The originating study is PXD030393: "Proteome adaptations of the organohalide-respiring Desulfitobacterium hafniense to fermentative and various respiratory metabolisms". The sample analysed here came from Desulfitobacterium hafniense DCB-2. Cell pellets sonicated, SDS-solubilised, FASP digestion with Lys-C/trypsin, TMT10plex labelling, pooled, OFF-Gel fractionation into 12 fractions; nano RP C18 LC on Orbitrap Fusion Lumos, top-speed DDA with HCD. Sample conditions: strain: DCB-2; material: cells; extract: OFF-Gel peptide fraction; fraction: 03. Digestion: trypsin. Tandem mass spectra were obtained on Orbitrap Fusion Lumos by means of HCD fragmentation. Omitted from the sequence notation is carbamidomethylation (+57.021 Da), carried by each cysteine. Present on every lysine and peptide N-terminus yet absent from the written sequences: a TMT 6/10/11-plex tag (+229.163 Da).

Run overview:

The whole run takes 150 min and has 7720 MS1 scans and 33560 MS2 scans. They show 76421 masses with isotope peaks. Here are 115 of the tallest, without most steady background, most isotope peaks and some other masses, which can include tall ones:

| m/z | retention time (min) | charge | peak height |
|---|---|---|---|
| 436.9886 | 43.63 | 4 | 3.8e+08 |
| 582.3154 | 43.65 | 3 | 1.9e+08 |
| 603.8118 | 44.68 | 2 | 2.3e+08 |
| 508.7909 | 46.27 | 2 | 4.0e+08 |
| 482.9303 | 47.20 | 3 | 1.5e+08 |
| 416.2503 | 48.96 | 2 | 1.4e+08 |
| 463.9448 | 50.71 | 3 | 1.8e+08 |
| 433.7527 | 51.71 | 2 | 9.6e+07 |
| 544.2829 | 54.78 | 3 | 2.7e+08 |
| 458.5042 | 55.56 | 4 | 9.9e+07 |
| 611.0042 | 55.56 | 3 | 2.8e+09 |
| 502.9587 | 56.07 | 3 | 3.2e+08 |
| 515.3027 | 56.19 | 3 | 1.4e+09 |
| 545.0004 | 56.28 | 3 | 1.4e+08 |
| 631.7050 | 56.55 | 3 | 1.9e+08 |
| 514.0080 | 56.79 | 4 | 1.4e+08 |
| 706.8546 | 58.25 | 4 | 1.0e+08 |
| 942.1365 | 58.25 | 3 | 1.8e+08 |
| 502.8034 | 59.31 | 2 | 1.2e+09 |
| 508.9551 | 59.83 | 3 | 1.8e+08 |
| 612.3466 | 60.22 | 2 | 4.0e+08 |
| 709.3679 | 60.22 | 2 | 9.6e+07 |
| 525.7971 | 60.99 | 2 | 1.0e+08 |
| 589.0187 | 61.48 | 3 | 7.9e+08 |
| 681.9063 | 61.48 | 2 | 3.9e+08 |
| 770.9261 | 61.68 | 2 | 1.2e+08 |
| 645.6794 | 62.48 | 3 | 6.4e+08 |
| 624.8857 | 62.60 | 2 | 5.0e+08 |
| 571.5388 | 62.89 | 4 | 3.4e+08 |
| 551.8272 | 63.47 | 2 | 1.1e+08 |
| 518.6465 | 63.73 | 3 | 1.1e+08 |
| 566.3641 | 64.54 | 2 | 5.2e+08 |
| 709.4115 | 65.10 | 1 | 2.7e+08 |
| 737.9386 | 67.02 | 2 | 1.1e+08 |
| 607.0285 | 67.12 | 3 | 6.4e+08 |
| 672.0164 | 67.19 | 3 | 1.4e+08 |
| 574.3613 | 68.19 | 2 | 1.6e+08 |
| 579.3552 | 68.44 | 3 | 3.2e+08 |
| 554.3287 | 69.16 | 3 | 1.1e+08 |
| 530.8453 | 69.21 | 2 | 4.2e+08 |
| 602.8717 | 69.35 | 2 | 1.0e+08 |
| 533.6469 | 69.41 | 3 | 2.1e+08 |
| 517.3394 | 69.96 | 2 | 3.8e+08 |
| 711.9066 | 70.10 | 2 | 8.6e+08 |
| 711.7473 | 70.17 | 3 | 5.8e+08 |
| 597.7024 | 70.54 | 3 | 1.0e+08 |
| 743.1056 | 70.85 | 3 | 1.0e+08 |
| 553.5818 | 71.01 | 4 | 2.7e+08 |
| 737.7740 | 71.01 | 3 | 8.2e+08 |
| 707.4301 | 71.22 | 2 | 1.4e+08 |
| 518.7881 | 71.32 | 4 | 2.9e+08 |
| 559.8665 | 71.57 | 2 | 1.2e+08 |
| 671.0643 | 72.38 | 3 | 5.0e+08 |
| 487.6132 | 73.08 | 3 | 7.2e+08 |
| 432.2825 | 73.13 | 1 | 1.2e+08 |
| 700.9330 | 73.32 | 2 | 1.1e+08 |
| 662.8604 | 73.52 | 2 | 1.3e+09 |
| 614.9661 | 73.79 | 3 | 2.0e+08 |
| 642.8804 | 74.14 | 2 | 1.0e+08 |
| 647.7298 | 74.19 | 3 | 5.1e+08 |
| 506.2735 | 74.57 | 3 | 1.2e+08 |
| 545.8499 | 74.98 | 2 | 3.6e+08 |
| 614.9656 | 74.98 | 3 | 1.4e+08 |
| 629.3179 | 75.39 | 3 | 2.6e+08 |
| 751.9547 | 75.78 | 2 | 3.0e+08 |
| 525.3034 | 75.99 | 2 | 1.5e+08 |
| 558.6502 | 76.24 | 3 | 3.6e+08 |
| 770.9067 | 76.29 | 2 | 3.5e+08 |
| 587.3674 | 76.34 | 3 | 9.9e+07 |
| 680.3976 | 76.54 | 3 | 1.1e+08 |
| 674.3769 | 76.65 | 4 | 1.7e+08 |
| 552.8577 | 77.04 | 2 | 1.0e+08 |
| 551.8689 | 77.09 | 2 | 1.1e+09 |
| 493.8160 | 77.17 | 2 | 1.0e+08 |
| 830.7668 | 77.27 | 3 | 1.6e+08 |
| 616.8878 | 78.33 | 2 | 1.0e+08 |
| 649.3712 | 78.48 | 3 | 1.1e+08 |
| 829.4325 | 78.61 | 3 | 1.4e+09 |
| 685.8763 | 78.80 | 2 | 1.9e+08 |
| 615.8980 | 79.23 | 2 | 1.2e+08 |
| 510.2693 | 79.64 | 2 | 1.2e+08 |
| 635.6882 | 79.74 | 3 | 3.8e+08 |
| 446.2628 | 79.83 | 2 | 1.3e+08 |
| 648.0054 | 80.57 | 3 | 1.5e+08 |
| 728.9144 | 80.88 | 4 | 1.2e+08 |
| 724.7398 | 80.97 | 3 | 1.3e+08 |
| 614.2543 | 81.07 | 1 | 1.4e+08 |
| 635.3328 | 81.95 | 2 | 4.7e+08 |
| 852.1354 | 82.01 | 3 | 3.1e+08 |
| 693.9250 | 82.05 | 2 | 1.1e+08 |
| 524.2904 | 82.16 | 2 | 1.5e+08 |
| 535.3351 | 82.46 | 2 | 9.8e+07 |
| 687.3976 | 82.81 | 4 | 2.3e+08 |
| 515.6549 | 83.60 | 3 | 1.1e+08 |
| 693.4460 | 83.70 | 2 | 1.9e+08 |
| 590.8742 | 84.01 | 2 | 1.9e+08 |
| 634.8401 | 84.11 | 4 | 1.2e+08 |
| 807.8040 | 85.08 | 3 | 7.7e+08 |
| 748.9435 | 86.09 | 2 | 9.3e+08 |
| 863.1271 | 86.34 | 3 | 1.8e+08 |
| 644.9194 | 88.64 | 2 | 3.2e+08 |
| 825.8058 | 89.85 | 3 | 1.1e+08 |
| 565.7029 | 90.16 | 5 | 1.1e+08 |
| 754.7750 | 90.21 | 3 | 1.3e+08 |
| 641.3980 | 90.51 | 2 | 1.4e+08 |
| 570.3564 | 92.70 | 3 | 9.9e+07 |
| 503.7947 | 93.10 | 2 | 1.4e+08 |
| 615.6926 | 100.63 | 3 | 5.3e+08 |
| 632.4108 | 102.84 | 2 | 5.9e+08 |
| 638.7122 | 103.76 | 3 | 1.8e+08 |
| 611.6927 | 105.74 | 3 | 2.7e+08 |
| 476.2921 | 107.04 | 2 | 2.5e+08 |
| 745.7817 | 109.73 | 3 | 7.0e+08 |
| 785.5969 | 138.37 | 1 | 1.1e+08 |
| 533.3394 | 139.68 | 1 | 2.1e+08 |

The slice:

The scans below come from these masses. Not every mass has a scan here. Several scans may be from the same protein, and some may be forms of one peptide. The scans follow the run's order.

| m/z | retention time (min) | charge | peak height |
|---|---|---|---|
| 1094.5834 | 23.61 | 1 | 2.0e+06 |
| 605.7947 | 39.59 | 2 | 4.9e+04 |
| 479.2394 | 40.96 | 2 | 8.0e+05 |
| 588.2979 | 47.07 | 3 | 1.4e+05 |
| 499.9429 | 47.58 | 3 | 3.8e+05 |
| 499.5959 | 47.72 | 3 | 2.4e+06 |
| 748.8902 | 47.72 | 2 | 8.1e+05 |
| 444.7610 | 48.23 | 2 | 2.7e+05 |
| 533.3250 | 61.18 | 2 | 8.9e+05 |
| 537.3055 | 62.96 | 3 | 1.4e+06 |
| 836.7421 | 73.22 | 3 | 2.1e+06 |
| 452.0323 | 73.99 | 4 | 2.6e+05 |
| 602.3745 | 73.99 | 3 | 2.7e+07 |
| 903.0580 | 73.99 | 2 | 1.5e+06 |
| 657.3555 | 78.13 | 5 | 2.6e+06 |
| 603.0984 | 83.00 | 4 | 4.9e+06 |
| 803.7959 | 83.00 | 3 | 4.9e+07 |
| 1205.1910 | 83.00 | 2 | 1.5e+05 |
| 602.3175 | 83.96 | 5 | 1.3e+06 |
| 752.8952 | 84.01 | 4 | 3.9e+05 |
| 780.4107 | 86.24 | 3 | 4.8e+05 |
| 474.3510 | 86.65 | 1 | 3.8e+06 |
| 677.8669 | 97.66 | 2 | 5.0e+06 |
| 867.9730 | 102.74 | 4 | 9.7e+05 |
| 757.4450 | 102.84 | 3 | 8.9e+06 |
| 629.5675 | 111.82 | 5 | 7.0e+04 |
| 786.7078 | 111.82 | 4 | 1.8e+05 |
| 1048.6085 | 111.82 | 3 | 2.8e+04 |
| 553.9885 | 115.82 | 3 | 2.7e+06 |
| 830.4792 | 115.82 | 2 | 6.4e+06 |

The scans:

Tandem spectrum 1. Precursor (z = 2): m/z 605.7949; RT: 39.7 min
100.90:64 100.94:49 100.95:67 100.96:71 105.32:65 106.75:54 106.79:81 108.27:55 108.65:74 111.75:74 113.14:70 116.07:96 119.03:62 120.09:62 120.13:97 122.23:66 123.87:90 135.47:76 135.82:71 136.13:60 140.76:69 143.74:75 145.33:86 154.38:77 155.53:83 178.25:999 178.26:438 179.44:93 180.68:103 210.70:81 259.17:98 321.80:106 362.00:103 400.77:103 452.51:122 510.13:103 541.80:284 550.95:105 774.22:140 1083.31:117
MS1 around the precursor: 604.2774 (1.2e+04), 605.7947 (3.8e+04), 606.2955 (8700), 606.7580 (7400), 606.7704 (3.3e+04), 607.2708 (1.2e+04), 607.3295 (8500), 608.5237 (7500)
Ion assignments: nothing assigned
Assignment: not identified

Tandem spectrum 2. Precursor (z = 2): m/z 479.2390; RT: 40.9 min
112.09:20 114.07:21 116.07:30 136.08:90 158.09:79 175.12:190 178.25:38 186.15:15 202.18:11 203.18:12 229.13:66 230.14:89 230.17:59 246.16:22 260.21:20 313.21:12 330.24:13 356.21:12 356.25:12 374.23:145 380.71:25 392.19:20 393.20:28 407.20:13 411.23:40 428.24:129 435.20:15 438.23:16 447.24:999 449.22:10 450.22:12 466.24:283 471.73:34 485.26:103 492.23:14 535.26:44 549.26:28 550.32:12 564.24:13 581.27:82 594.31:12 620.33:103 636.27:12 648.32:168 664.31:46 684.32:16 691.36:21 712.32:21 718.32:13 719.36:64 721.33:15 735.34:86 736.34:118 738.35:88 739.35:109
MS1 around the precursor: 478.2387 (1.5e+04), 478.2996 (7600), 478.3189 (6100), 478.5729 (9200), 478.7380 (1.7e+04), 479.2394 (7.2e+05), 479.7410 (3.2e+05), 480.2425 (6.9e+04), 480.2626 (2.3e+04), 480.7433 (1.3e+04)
Ion assignments: nothing assigned
Assignment: no peptide assigned

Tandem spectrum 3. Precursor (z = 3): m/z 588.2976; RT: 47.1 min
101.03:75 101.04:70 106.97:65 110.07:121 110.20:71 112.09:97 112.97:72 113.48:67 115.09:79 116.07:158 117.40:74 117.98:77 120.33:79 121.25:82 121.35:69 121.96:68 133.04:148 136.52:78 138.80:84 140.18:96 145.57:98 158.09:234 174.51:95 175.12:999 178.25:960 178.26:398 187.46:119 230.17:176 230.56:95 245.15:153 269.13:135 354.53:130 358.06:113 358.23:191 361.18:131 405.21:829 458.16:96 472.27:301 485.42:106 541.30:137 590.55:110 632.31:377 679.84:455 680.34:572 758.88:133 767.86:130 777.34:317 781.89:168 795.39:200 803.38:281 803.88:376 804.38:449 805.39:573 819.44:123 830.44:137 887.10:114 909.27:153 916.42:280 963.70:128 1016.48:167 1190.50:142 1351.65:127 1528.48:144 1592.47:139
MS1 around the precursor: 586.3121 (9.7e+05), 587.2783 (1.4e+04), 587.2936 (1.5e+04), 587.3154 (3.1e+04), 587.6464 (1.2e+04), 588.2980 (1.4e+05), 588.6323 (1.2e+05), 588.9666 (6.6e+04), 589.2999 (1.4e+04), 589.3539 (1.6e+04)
Ion assignments: 175.12: y1, 405.21: y3, 777.34: y6, 358.23: b2, 472.27: b3, 632.31: b4, 830.44: b6, 679.84: b10++, 158.09: y1-NH3, 916.42: y7-NH3, 112.09: R-NH3 immonium, 133.04: C(cam) immonium, 230.17: tag ion, 680.34: b10++ 13C
Assignment: GANCVVRQEDTER (90%)

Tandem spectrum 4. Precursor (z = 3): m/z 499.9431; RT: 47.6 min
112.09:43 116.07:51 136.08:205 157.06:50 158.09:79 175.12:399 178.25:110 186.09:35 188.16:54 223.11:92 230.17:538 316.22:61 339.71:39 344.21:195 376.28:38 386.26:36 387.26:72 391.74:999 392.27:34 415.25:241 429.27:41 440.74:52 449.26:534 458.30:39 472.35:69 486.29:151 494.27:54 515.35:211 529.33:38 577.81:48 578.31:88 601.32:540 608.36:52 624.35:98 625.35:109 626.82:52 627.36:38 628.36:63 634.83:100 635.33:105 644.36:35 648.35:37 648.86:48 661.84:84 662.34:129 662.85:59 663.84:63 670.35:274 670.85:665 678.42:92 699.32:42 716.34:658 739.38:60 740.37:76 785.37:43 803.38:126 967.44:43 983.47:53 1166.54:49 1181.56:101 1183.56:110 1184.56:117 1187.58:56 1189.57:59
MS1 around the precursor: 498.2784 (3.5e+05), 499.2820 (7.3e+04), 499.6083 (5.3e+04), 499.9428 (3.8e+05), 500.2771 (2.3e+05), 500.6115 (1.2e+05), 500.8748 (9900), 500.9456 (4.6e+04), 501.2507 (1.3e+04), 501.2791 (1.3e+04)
Ion assignments: 175.12: y1, 391.74: y4++, 449.26: y5++, 577.81: y8++, 344.21: b1, 415.25: b2, 486.29: b3, 601.32: b4, 716.34: b5, 803.38: b6, 158.09: y1-NH3, 515.35: y2-NH3, 678.42: y3-NH3, 339.71: y3-NH3++, 440.74: y5-NH3++, 699.32: b5-NH3, 785.37: b6-H2O, 316.22: a1, 387.26: a2, 458.30: a3, 494.27: parent-NH3+++, 608.36: SYK internal, 112.09: R-NH3 immonium, 136.08: Y immonium, 230.17: tag ion
Assignment: NAADDSYKR (99%)

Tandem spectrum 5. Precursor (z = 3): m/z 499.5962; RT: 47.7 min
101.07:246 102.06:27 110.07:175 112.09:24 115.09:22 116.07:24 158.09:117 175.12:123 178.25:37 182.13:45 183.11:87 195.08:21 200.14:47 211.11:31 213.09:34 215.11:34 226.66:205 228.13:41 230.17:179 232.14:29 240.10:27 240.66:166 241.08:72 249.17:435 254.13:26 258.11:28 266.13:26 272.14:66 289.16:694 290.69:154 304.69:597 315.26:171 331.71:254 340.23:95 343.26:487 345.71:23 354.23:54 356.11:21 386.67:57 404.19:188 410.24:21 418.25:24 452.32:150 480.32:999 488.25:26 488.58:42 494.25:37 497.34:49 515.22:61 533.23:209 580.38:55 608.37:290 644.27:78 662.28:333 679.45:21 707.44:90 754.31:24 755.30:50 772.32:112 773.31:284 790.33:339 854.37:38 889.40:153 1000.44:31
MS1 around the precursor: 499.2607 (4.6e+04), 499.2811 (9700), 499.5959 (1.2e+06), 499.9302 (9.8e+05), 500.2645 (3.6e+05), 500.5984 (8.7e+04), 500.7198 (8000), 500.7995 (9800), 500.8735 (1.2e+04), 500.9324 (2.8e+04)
Ion assignments: 175.12: y1, 232.14: y2, 289.16: y3, 404.19: y4, 533.23: y5, 662.28: y6, 790.33: y7, 889.40: y8, 343.26: b1, 480.32: b2, 240.66: b2++, 608.37: b3, 304.69: b3++, 707.44: b4, 354.23: b4++, 418.25: b5++, 158.09: y1-NH3, 215.11: y2-NH3, 272.14: y3-NH3, 515.22: y5-H2O, 644.27: y6-H2O, 772.32: y7-H2O, 773.31: y7-NH3, 386.67: y7-H2O++, 1000.44: y9-NH3, 345.71: b4-NH3++, 315.26: a1, 452.32: a2, 580.38: a3, 679.45: a4, 200.14: QV-CO internal, 228.13: QV internal, 240.10: QE-H2O internal, 258.11: QE internal, 266.13: HQ internal, 101.07: Q immonium, 102.06: E immonium, 110.07: H immonium, 112.09: R-NH3 immonium, 230.17: tag ion
Assignment: IHQVQEEDGGR (99%)

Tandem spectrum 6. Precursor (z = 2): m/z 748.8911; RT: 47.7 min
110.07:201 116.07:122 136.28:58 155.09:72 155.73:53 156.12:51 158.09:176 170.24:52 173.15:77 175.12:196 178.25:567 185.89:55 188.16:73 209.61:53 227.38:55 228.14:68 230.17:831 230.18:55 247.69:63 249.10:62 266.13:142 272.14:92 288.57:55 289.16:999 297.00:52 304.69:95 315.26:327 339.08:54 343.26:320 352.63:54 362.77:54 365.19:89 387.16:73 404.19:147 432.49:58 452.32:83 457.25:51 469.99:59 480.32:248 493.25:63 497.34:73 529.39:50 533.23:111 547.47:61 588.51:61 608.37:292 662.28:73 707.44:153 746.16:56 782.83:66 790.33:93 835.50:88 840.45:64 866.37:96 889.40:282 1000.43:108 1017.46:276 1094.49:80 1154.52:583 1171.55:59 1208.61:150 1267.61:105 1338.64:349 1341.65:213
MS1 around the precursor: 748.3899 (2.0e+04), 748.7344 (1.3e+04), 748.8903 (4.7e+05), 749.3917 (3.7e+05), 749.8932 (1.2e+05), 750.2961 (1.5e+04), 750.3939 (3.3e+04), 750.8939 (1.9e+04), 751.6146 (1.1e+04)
Same neutral mass as scan 5, at another charge and at about the same time. Shared peaks include scan 5's b4, y1, y3, y4, y5, y6, y7 and y8.
Ion assignments: 175.12: y1, 289.16: y3, 404.19: y4, 533.23: y5, 662.28: y6, 790.33: y7, 889.40: y8, 1017.46: y9, 1154.52: y10, 343.26: b1, 480.32: b2, 608.37: b3, 707.44: b4, 835.50: b5, 1208.61: b8, 158.09: y1-NH3, 272.14: y3-NH3, 387.16: y4-NH3, 1000.43: y9-NH3, 315.26: a1, 452.32: a2, 228.14: QV internal, 266.13: HQ internal, 365.19: HQV internal, 493.25: HQVQ internal, 110.07: H immonium, 230.17: tag ion
Assignment: IHQVQEEDGGR (99%)

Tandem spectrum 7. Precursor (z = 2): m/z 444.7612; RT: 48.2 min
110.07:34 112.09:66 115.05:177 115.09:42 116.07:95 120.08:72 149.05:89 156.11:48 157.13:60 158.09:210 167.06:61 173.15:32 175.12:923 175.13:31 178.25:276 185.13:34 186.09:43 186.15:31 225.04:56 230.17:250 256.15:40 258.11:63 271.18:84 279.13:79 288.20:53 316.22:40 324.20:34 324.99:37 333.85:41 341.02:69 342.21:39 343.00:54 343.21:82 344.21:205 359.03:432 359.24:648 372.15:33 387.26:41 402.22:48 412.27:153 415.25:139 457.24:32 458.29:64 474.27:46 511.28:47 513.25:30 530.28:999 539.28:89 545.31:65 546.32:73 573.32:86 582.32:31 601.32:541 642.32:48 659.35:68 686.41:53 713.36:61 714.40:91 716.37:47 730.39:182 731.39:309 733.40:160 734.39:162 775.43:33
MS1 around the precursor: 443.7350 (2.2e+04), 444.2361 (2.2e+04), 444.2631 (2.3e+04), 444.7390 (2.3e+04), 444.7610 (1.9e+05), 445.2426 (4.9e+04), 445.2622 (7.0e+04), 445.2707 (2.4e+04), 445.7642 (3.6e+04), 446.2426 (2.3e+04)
Ion assignments: 175.12: y1, 288.20: y2, 359.24: y3, 474.27: y4, 545.31: y5, 344.21: b2, 415.25: b3, 530.28: b4, 601.32: b5, 714.40: b6, 158.09: y1-NH3, 271.18: y2-NH3, 342.21: y3-NH3, 457.24: y4-NH3, 316.22: a2, 387.26: a3, 573.32: a5, 686.41: a6, 157.13: AI-CO internal, 185.13: AI internal, 258.11: ADA internal, 112.09: R-NH3 immonium, 230.17: tag ion
Assignment: GGADAIR (50%); GGADIAR (20%); anything else (30%)
The peaks leave doubt about the order of one residue pair.

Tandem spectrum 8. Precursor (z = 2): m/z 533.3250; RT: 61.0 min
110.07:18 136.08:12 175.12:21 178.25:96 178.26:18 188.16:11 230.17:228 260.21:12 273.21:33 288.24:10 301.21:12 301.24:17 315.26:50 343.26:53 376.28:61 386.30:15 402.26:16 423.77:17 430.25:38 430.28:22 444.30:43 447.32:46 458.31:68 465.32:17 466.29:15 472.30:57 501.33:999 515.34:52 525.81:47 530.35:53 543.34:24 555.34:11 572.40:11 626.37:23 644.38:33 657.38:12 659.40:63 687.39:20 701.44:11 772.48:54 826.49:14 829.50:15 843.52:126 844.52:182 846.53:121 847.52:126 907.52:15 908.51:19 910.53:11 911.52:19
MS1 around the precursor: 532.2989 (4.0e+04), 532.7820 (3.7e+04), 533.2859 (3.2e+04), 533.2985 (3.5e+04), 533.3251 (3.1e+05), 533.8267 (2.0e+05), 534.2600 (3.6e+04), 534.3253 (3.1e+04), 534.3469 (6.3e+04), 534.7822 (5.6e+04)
Ion assignments: nothing assigned
Assignment: unknown

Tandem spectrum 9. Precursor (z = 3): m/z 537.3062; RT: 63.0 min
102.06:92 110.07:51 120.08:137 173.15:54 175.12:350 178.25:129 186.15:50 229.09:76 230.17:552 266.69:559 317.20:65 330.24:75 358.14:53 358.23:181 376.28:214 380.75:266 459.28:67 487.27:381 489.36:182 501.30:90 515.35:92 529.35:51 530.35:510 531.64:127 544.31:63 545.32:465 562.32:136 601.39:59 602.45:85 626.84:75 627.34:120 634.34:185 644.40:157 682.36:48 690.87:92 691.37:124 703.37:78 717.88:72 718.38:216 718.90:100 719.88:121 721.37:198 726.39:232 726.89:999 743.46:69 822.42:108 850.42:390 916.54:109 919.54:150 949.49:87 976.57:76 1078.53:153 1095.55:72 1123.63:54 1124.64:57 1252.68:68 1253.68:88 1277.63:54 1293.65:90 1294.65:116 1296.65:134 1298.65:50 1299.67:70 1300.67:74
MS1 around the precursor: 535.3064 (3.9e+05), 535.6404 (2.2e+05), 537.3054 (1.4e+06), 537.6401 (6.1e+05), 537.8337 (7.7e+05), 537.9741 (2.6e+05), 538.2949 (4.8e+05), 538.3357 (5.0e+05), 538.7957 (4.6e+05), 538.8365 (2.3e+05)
Ion assignments: 175.12: y1, 266.69: y2++, 380.75: y4++, 976.57: y6, 1123.63: y7, 562.32: y7++, 1252.68: y8, 626.84: y8++, 358.23: b1, 487.27: b2, 634.34: b3, 721.37: b4, 850.42: b5, 949.49: b6, 1078.53: b7, 515.35: y2-NH3, 644.40: y3-NH3, 743.46: y4-NH3, 703.37: b4-H2O, 330.24: a1, 459.28: a2, 822.42: a5, 102.06: E immonium, 120.08: F immonium, 230.17: tag ion, 1124.64: y7 13C, 1253.68: y8 13C
Assignment: QEFSEVEKR (99%)

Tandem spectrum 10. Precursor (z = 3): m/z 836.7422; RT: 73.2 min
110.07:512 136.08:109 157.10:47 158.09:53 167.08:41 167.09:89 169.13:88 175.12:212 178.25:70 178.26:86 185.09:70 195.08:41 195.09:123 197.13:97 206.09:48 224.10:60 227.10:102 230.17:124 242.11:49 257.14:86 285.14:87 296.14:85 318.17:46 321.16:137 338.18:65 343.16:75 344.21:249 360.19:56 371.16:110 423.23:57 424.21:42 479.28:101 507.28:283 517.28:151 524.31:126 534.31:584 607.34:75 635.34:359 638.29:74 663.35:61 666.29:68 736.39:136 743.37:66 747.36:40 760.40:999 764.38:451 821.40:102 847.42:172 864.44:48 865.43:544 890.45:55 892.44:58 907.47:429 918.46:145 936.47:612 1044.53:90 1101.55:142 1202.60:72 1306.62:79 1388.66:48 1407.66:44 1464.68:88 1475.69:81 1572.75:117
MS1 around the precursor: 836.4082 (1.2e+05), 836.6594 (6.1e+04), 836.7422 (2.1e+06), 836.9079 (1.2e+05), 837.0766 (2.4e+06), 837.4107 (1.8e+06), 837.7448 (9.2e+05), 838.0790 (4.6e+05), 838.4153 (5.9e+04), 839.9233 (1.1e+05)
Ion assignments: 175.12: y1, 338.18: y2, 534.31: y4, 663.35: y5, 760.40: y6, 907.47: y7, 1044.53: y8, 1101.55: y9, 1202.60: y10, 1388.66: y12, 1475.69: y13, 1572.75: y14, 344.21: b1, 507.28: b2, 635.34: b3, 764.38: b4, 865.43: b5, 936.47: b6, 1306.62: b10, 1407.66: b11, 1464.68: b12, 158.09: y1-NH3, 321.16: y2-NH3, 517.28: y4-NH3, 743.37: y6-NH3, 890.45: y7-NH3, 747.36: b4-NH3, 847.42: b5-H2O, 918.46: b6-H2O, 479.28: a2, 607.34: a3, 736.39: a4, 157.10: PS-CO internal, 167.08: PS-H2O internal, 167.09: GH-CO internal, 169.13: PV-CO internal, 185.09: PS internal, 195.09: GH internal, 197.13: PV internal, 224.10: PSG-H2O internal, 227.10: PE internal, 242.11: PSG internal, 257.14: HF-CO internal, 285.14: HF internal, 296.14: TGH internal, 360.19: PVY internal, 371.16: PSGE internal, 423.23: PEPV internal, 110.07: H immonium, 136.08: Y immonium, 230.17: tag ion
Assignment: NYQETAPSGETGHFPEPVYR (99%)

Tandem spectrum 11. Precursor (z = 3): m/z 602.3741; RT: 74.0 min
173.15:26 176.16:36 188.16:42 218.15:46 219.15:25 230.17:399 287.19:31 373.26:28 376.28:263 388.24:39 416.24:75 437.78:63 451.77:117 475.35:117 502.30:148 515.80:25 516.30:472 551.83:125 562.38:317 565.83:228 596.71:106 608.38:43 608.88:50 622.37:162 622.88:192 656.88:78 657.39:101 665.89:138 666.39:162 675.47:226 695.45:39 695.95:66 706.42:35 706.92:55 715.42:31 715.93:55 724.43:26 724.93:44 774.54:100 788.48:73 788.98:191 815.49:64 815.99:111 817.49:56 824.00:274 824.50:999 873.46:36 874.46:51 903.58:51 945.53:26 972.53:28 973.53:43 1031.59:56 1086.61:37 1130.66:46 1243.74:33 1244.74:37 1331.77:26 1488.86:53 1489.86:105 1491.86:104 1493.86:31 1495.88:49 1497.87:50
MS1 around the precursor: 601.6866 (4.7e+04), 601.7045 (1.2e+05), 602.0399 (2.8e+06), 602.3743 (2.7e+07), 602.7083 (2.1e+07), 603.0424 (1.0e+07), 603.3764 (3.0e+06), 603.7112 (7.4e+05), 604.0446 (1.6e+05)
Ion assignments: 376.28: y1, 475.35: y2, 562.38: y3, 675.47: y4, 774.54: y5, 903.58: y6, 695.45: y8++, 287.19: b1, 416.24: b2, 451.77: b4++, 1031.59: b5, 516.30: b5++, 1130.66: b6, 565.83: b6++, 1243.74: b7, 622.37: b7++, 665.89: b8++, 715.42: b9++, 656.88: b8-H2O++, 706.42: b9-H2O++, 388.24: a2, 230.17: tag ion, 622.88: b7++ 13C, 657.39: b8-H2O++ 13C, 666.39: b8++ 13C, 695.95: y8++ 13C, 706.92: b9-H2O++ 13C, 1244.74: b7 13C
Assignment: GEKEEVLSVK (99%)

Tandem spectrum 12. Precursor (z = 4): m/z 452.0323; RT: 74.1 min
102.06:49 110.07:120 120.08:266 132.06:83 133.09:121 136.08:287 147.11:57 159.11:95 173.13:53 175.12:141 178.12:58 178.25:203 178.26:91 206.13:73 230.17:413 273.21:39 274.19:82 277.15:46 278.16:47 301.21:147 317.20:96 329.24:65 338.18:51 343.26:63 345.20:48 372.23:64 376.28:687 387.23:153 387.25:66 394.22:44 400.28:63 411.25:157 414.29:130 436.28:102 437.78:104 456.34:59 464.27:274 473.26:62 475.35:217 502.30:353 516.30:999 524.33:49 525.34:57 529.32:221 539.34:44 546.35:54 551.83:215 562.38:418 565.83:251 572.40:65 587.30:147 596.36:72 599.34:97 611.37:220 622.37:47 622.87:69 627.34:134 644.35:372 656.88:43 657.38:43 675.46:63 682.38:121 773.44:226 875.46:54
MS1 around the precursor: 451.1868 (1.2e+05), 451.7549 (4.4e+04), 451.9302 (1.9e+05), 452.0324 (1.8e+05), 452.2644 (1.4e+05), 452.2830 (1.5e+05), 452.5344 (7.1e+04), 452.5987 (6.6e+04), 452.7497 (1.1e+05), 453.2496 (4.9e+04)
Same neutral mass as scan 11, in a different charge state and at about the same time. Recurring here: scan 11's b5++, b6++, b7++, y1, y2, y3 and y4.
Ion assignments: 376.28: y1, 475.35: y2, 562.38: y3, 675.46: y4, 387.25: b3++, 516.30: b5++, 565.83: b6++, 622.37: b7++, 656.88: b8-H2O++, 102.06: E immonium, 230.17: tag ion, 622.87: b7++ 13C, 657.38: b8-H2O++ 13C
Assignment: GEKEEVLSVK (99%)

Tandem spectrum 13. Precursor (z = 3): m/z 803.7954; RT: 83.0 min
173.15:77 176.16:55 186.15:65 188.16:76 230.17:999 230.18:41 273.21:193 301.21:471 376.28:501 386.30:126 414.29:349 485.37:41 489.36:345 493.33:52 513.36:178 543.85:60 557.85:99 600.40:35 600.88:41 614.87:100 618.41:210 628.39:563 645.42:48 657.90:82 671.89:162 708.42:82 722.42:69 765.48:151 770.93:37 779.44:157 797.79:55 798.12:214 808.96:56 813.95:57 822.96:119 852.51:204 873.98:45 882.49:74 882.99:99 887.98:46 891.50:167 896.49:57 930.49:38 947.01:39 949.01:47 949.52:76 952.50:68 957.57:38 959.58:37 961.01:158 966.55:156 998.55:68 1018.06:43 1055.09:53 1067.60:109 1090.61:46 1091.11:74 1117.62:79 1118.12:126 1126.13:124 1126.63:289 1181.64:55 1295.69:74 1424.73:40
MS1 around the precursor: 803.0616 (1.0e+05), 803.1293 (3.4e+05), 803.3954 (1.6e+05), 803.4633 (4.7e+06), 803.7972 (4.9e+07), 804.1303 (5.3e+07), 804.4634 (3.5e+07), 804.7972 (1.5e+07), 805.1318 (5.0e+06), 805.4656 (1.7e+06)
Ion assignments: 376.28: y1, 489.36: y2, 618.41: y3, 765.48: y4, 852.51: y5, 966.55: y6, 1067.60: y7, 1181.64: y8, 1295.69: y9, 1424.73: y10, 891.50: y11++, 949.01: y12++, 998.55: y13++, 1055.09: y14++, 301.21: b1, 414.29: b2, 513.36: b3, 628.39: b4, 493.33: b5++, 557.85: b6++, 614.87: b7++, 671.89: b8++, 722.42: b9++, 779.44: b10++, 822.96: b11++, 896.49: b12++, 961.01: b13++, 600.40: y3-H2O, 949.52: y6-NH3, 882.49: y11-H2O++, 882.99: y11-NH3++, 770.93: b10-NH3++, 813.95: b11-H2O++, 887.98: b12-NH3++, 952.50: b13-NH3++, 273.21: a1, 386.30: a2, 485.37: a3, 797.79: parent-H2O+++, 798.12: parent-NH3+++, 230.17: tag ion
Assignment: AIVDKENNTNSFEIK (99%)

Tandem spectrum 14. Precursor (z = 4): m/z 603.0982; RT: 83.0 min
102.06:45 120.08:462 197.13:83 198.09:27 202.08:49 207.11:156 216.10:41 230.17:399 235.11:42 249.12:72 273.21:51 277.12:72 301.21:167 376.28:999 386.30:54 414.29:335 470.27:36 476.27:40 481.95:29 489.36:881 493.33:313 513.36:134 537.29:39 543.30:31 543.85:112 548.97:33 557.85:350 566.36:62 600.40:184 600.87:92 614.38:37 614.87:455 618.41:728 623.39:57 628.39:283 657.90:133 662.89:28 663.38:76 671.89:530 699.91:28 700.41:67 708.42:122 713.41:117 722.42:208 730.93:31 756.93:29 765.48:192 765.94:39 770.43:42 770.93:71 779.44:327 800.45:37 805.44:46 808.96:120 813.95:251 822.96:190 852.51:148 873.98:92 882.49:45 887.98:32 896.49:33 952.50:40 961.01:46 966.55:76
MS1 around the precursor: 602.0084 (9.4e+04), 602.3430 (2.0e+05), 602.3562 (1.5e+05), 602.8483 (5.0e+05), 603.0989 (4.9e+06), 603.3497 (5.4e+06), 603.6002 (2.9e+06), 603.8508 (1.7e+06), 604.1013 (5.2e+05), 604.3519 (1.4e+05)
Same neutral mass as scan 13, in a different charge state and at about the same time. The peaks in common include scan 13's b12++, b13++, y1, y2, y3, y4, y5 and y6.
Ion assignments: 376.28: y1, 489.36: y2, 618.41: y3, 765.48: y4, 852.51: y5, 966.55: y6, 301.21: b1, 414.29: b2, 513.36: b3, 628.39: b4, 493.33: b5++, 557.85: b6++, 614.87: b7++, 671.89: b8++, 722.42: b9++, 779.44: b10++, 822.96: b11++, 896.49: b12++, 961.01: b13++, 600.40: y3-H2O, 882.49: y11-H2O++, 662.89: b8-H2O++, 663.38: b8-NH3++, 713.41: b9-H2O++, 770.43: b10-H2O++, 770.93: b10-NH3++, 813.95: b11-H2O++, 887.98: b12-NH3++, 952.50: b13-NH3++, 273.21: a1, 386.30: a2, 198.09: NT-H2O internal, 202.08: NS internal, 207.11: SF-CO internal, 216.10: NT internal, 235.11: SF internal, 249.12: FE-CO internal, 277.12: FE internal, 102.06: E immonium, 120.08: F immonium, 230.17: tag ion
Assignment: AIVDKENNTNSFEIK (99%)

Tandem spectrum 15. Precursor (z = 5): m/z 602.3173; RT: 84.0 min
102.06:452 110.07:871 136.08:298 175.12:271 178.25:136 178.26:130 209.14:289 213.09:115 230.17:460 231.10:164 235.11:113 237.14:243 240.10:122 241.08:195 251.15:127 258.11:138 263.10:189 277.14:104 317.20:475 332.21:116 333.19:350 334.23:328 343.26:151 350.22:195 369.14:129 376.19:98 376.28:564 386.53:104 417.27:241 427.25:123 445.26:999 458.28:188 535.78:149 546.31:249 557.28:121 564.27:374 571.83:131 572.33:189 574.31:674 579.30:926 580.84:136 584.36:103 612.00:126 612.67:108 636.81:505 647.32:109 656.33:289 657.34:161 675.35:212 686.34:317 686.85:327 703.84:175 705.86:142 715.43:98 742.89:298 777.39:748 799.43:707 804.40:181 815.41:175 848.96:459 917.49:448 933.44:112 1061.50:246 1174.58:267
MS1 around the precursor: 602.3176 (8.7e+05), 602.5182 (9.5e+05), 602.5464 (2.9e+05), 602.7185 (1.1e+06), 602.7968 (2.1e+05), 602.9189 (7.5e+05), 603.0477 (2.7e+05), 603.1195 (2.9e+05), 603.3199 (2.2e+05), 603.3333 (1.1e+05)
Ion assignments: 175.12: y1, 333.19: y3, 777.39: y7, 535.78: y9++, 579.30: y10++, 386.53: y10+++, 636.81: y11++, 686.34: y12++, 742.89: y13++, 799.43: y14++, 848.96: y15++, 917.49: y16++, 612.00: y16+++, 317.20: b1, 445.26: b2, 574.31: b3, 675.35: b4, 804.40: b5, 933.44: b6, 1061.50: b7, 1174.58: b8, 656.33: b9++, 705.86: b10++, 427.25: b2-H2O, 557.28: b3-NH3, 657.34: b4-H2O, 647.32: b9-H2O++, 417.27: a2, 546.31: a3, 209.14: HV-CO internal, 213.09: ET-H2O internal, 231.10: ET internal, 237.14: HV internal, 240.10: QE-H2O internal, 251.15: IH internal, 258.11: QE internal, 350.22: IHV internal, 102.06: E immonium, 110.07: H immonium, 230.17: tag ion, 686.85: y12++ 13C
Assignment: SQETEEQIHVLIVDSHRPFAEGTR (99%)

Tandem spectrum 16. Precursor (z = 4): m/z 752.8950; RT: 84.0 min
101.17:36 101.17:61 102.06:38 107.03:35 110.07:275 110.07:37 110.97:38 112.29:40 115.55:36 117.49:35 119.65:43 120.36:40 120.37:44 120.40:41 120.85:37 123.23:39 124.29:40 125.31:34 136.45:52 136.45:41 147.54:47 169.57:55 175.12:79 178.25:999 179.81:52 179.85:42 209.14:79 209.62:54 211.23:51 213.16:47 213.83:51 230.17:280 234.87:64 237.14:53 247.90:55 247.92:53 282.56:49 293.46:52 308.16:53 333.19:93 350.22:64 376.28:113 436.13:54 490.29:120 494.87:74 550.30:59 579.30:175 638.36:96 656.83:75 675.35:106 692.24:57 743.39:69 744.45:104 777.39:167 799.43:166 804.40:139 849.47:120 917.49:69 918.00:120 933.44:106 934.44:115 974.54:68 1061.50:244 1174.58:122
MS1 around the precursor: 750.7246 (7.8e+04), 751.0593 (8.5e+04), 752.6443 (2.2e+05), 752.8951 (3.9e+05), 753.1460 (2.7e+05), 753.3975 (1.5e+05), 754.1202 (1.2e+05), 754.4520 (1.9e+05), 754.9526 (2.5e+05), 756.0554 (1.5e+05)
Ion assignments: 175.12: y1, 333.19: y3, 777.39: y7, 579.30: y10++, 799.43: y14++, 917.49: y16++, 675.35: b4, 804.40: b5, 933.44: b6, 1061.50: b7, 1174.58: b8, 350.22: IHV internal, 102.06: E immonium, 110.07: H immonium, 230.17: tag ion, 918.00: y16++ 13C, 934.44: b6 13C
Assignment: SQETEEQIHVLIVDSHRPFAEGTR via the M+1 peak (90%)

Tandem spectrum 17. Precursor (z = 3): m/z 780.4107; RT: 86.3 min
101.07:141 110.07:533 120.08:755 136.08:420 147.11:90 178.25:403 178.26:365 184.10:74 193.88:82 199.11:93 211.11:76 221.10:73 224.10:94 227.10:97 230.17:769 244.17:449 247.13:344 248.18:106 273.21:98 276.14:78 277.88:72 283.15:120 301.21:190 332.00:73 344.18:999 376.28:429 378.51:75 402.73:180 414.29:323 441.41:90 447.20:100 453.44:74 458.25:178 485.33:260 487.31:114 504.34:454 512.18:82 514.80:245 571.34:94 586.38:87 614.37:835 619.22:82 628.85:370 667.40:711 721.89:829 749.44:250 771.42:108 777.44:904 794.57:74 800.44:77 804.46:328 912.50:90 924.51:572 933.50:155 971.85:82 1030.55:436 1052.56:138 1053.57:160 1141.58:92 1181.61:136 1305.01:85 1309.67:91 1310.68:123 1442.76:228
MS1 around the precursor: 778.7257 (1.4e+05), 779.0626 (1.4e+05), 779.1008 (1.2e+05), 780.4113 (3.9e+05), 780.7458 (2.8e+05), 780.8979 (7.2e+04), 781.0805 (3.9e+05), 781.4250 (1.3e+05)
Ion assignments: 376.28: y1, 504.34: y2, 667.40: y3, 804.46: y4, 402.73: y4++, 933.50: y5, 1030.55: y6, 301.21: b1, 414.29: b2, 485.33: b3, 614.37: b4, 777.44: b5, 924.51: b6, 1052.56: b7, 1181.61: b8, 1309.67: b9, 487.31: y2-NH3, 458.25: y5-H2O++, 1141.58: y7-NH3, 273.21: a1, 586.38: a4, 749.44: a5, 199.11: PE-CO internal, 227.10: PE internal, 276.14: FQ internal, 101.07: Q immonium, 110.07: H immonium, 120.08: F immonium, 136.08: Y immonium, 230.17: tag ion, 1053.57: b7 13C, 1310.68: b9 13C
Assignment: ALAEYFQEQPEHYQK (99%)

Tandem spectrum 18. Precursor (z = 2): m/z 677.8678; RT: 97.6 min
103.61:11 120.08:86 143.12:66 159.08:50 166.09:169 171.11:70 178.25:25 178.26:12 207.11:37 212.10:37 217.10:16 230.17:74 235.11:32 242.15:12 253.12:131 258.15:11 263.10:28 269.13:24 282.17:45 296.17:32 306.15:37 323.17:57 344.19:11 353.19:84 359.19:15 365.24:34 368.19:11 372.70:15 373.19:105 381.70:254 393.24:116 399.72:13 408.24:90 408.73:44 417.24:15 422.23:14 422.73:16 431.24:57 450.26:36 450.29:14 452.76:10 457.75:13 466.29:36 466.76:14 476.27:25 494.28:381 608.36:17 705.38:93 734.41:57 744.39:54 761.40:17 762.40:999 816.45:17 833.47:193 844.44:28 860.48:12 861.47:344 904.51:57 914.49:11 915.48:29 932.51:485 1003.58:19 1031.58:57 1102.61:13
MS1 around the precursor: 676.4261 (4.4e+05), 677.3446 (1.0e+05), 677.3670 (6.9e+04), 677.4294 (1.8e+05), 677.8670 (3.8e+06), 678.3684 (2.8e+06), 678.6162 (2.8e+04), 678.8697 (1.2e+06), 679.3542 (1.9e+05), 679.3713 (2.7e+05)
Ion assignments: 166.09: y1, 253.12: y2, 393.24: b1, 494.28: b2, 705.38: b4, 762.40: b5, 861.47: b6, 932.51: b7, 1031.58: b8, 1102.61: b9, 235.11: y2-H2O, 306.15: y3-H2O, 476.27: b2-H2O, 744.39: b5-H2O, 844.44: b6-NH3, 914.49: b7-H2O, 915.48: b7-NH3, 365.24: a1, 466.29: a2, 734.41: a5, 833.47: a6, 904.51: a7, 1003.58: a8, 143.12: VA-CO internal, 159.08: AS internal, 171.11: VA internal, 212.10: PN internal, 242.15: AVA internal, 258.15: VAS internal, 269.13: PNG internal, 368.19: PNGV internal, 120.08: F immonium, 230.17: tag ion
Assignment: YTPNGVAVASF (99%)

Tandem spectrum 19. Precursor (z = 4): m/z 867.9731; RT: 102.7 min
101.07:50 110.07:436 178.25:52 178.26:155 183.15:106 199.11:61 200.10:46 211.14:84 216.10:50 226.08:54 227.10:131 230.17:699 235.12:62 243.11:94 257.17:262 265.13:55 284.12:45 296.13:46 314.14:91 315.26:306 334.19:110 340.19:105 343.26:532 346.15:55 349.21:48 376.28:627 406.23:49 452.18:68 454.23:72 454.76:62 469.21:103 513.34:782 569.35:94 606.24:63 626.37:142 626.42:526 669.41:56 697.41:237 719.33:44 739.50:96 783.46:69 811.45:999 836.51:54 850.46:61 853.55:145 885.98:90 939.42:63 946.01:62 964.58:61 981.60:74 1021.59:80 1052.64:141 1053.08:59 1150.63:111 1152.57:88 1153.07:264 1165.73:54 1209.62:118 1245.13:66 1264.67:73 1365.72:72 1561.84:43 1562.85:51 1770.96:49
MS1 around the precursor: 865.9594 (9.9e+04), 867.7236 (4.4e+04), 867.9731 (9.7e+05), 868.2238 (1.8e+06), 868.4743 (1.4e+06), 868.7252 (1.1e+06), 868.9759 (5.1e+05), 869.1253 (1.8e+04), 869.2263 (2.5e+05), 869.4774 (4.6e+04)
Ion assignments: 376.28: y1, 513.34: y2, 257.17: y2++, 626.42: y3, 739.50: y4, 853.55: y5, 981.60: y6, 1052.64: y7, 1165.73: y8, 1770.96: y13, 885.98: y13++, 343.26: b1, 569.35: b3, 626.37: b4, 697.41: b5, 811.45: b6, 1021.59: b8, 1150.63: b9, 1264.67: b10, 1365.72: b11, 1561.84: b13, 1152.57: b19++, 964.58: y6-NH3, 946.01: y14-NH3++, 315.26: a1, 669.41: a5, 783.46: a6, 183.15: PL-CO internal, 199.11: TP internal, 200.10: AQ internal, 211.14: PL internal, 216.10: NT internal, 227.10: PE internal, 235.12: HP internal, 243.11: QN internal, 284.12: PEG internal, 296.13: PES-H2O internal, 314.14: PES internal, 334.19: PVH internal, 340.19: PLE internal, 454.23: NPLE internal, 469.21: PEGAN internal, 606.24: PESYE internal, 719.33: PESYEL internal, 101.07: Q immonium, 110.07: H immonium, 230.17: tag ion, 1562.85: b13 13C
Assignment: IPEGANPLENTPVHPESYELAQNILHK (99%)

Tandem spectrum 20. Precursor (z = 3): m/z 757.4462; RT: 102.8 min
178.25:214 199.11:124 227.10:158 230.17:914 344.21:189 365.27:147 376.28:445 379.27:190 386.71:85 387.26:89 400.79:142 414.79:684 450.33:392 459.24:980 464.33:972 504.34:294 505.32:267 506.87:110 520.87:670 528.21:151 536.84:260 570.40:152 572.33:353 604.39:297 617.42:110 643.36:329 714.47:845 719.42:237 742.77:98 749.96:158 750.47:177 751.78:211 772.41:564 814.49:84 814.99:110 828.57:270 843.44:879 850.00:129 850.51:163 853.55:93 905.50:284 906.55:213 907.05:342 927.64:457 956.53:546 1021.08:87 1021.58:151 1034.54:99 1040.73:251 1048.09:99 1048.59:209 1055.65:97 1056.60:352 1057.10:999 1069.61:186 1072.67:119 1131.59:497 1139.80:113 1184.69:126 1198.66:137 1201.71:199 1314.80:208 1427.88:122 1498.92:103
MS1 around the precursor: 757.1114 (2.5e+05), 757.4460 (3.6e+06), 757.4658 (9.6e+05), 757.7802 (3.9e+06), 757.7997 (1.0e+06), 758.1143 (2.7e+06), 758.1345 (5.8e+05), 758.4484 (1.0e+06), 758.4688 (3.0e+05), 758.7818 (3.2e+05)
Ion assignments: 376.28: y1, 504.34: y2, 617.42: y3, 714.47: y4, 1072.67: y7, 536.84: y7++, 1201.71: y8, 1314.80: y9, 1427.88: y10, 1498.92: y11, 749.96: y11++, 814.49: y12++, 850.00: y13++, 906.55: y14++, 344.21: b1, 459.24: b2, 572.33: b3, 643.36: b4, 772.41: b5, 843.44: b6, 956.53: b7, 1069.61: b8, 1198.66: b9, 853.55: y5-NH3, 1055.65: y7-NH3, 1184.69: y8-NH3, 751.78: parent-NH3+++, 230.17: tag ion, 750.47: y11++ 13C, 814.99: y12++ 13C, 850.51: y13++ 13C, 907.05: y14++ 13C
Assignment: NDLAEAIIETTRPIQK (99%)

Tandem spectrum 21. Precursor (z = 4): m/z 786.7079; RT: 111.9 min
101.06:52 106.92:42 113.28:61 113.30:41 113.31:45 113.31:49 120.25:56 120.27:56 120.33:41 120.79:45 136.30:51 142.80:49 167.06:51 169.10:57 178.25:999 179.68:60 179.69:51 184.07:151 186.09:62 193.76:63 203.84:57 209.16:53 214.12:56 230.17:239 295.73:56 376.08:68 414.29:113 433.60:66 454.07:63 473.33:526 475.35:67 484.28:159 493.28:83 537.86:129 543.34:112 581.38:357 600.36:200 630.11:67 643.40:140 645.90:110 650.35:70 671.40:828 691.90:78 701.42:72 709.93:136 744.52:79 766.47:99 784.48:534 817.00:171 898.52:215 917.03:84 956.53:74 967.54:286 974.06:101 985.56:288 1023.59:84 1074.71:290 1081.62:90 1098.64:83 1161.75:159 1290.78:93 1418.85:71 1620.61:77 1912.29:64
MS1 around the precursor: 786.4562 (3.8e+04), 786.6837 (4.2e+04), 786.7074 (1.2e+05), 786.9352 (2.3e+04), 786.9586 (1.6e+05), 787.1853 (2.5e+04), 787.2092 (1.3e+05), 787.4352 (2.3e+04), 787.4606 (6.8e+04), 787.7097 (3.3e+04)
Ion assignments: 473.33: y2, 1074.71: y5, 537.86: y5++, 1161.75: y6, 581.38: y6++, 1290.78: y7, 645.90: y7++, 1418.85: y8, 709.93: y8++, 766.47: y9++, 817.00: y10++, 917.03: y12++, 974.06: y13++, 1023.59: y14++, 414.29: b2, 543.34: b3, 600.36: b4, 671.40: b5, 784.48: b6, 898.52: b7, 985.56: b8, 1098.64: b9, 701.42: y8-NH3++, 967.54: b8-H2O, 1081.62: b9-NH3, 643.40: a5, 186.09: NA internal, 214.12: VN internal, 230.17: tag ion
Assignment: LAEGAINSIVNAETLQESPFKPK (99%)

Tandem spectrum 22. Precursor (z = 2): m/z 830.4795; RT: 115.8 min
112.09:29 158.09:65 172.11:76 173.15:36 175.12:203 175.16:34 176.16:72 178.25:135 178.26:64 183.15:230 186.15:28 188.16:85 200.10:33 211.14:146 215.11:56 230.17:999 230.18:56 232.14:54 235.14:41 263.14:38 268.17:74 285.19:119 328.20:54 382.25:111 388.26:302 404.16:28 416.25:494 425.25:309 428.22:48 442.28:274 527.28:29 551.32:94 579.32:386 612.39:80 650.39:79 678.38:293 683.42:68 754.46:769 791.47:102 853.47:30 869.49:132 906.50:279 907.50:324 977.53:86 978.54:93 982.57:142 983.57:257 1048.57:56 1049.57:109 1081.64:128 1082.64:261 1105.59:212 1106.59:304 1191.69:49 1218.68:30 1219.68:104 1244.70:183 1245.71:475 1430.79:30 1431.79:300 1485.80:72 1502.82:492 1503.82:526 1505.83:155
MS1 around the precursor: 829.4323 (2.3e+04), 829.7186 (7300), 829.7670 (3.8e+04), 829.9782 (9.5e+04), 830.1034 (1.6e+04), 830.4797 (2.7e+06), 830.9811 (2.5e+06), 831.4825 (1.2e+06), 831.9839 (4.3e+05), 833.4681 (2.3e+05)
Ion assignments: 175.12: y1, 232.14: y2, 442.28: y4, 612.39: y6, 683.42: y7, 754.46: y8, 869.49: y9, 982.57: y10, 1081.64: y11, 1244.70: y12, 416.25: b1, 579.32: b2, 678.38: b3, 791.47: b4, 906.50: b5, 977.53: b6, 1048.57: b7, 1105.59: b8, 1218.68: b9, 158.09: y1-NH3, 215.11: y2-NH3, 328.20: y3-NH3, 425.25: y4-NH3, 388.26: a1, 551.32: a2, 650.39: a3, 183.15: LP-CO internal, 200.10: AAG internal, 211.14: LP internal, 235.14: YV-CO internal, 263.14: YV internal, 268.17: GLP internal, 112.09: R-NH3 immonium, 230.17: tag ion, 978.54: b6 13C
Assignment: WYVIDAAGLPLGR (99%)

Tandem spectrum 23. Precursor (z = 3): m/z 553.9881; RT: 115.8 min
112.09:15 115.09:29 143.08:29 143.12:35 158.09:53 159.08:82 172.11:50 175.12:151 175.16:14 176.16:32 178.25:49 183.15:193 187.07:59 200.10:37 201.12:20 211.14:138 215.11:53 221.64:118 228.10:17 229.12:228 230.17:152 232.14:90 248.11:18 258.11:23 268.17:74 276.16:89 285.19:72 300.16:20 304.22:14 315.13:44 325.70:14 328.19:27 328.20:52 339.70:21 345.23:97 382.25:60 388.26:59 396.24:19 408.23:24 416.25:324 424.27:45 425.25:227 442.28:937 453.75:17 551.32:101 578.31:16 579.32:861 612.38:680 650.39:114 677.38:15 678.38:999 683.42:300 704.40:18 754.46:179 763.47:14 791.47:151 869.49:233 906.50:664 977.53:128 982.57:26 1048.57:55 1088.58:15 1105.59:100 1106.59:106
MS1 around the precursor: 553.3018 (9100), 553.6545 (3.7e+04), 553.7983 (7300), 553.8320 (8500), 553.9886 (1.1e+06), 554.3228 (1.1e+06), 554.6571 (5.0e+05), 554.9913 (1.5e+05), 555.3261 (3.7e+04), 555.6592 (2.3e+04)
Same neutral mass as scan 22, at another charge and at about the same time. The peaks in common include that scan's y1, y2, y4, y6, y7, y8, y9 and y10.
Ion assignments: 175.12: y1, 232.14: y2, 345.23: y3, 442.28: y4, 221.64: y4++, 612.38: y6, 683.42: y7, 754.46: y8, 869.49: y9, 982.57: y10, 416.25: b1, 579.32: b2, 678.38: b3, 791.47: b4, 906.50: b5, 977.53: b6, 1048.57: b7, 1105.59: b8, 158.09: y1-NH3, 215.11: y2-NH3, 328.20: y3-NH3, 424.27: y4-H2O, 425.25: y4-NH3, 388.26: a1, 551.32: a2, 650.39: a3, 763.47: a4, 115.09: AA-CO internal, 143.08: AA internal, 159.08: DA-CO internal, 183.15: LP-CO internal, 187.07: DA internal, 200.10: AAG internal, 201.12: ID-CO internal, 211.14: LP internal, 229.12: ID internal, 258.11: DAA internal, 268.17: GLP internal, 300.16: IDA internal, 315.13: DAAG internal, 328.19: VID internal, 112.09: R-NH3 immonium, 230.17: tag ion, 1106.59: b8 13C
Assignment: WYVIDAAGLPLGR (99%)

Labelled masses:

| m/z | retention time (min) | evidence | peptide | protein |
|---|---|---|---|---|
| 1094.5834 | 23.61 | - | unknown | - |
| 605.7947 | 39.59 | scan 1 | unknown | - |
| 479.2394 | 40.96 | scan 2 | unknown | - |
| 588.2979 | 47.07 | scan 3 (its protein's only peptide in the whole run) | GANCVVRQEDTER | Molybdopterin molybdenumtransferase (B8FTL5) (rests on one peptide) |
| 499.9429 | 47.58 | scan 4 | NAADDSYKR | RNA binding S1 domain protein (B8G2C6) |
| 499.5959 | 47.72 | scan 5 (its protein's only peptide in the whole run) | IHQVQEEDGGR | Purine nucleoside phosphorylase (B8FT45) (rests on one peptide) |
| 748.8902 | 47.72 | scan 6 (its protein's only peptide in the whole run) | IHQVQEEDGGR | Purine nucleoside phosphorylase (B8FT45) (rests on one peptide) |
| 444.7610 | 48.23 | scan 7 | GGADAIR (uncertain) | - |
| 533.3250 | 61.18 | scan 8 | unknown | - |
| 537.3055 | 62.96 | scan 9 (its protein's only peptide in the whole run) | QEFSEVEKR | glmS (rests on one peptide) |
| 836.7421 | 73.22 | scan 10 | NYQETAPSGETGHFPEPVYR | Prokaryotic membrane lipoprotein lipid attachment site profile (B8FUF6) |
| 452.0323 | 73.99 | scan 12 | GEKEEVLSVK | RNA binding S1 domain protein (B8G2C6) |
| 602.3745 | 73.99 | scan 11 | GEKEEVLSVK | RNA binding S1 domain protein (B8G2C6) |
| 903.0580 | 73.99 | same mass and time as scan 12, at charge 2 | GEKEEVLSVK | RNA binding S1 domain protein (B8G2C6) |
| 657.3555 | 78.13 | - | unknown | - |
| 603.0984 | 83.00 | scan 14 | AIVDKENNTNSFEIK | Cytochrome bd ubiquinol oxidase subunit I (B8G248) |
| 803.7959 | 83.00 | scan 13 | AIVDKENNTNSFEIK | Cytochrome bd ubiquinol oxidase subunit I (B8G248) |
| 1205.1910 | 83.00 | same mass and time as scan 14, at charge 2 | AIVDKENNTNSFEIK | Cytochrome bd ubiquinol oxidase subunit I (B8G248) |
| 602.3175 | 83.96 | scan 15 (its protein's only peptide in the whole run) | SQETEEQIHVLIVDSHRPFAEGTR | Stage 0 sporulation protein A homolog (B8FY64) (rests on one peptide) |
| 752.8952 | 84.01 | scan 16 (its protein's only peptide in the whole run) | SQETEEQIHVLIVDSHRPFAEGTR via the M+1 peak | Stage 0 sporulation protein A homolog (B8FY64) (rests on one peptide) |
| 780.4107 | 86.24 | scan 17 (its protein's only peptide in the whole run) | ALAEYFQEQPEHYQK | Transcriptional regulator, MerR family (B8FRF0) (rests on one peptide) |
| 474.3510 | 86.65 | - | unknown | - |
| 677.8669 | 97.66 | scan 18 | YTPNGVAVASF | Single-stranded DNA-binding protein (B8G0J3) |
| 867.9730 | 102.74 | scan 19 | IPEGANPLENTPVHPESYELAQNILHK | RNA binding S1 domain protein (B8G2C6) |
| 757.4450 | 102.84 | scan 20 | NDLAEAIIETTRPIQK | trpS |
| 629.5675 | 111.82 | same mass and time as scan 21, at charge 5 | LAEGAINSIVNAETLQESPFKPK | Prokaryotic membrane lipoprotein lipid attachment site profile (B8FUF6) |
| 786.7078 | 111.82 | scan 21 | LAEGAINSIVNAETLQESPFKPK | Prokaryotic membrane lipoprotein lipid attachment site profile (B8FUF6) |
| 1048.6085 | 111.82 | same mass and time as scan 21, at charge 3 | LAEGAINSIVNAETLQESPFKPK | Prokaryotic membrane lipoprotein lipid attachment site profile (B8FUF6) |
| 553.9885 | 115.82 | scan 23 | WYVIDAAGLPLGR | rplM |
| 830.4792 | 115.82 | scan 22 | WYVIDAAGLPLGR | rplM |

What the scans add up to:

- Scans 4, 11, 12 and 19: 3 peptides of RNA binding S1 domain protein (Dhaf_1388, B8G2C6). These scans cover residues 225-234, 262-270 and 542-568 of its 721 residues.
- Scans 10 and 21: 2 peptides of Prokaryotic membrane lipoprotein lipid attachment site profile (Dhaf_2543, B8FUF6). These scans cover residues 137-159 and 264-283 of its 392 residues.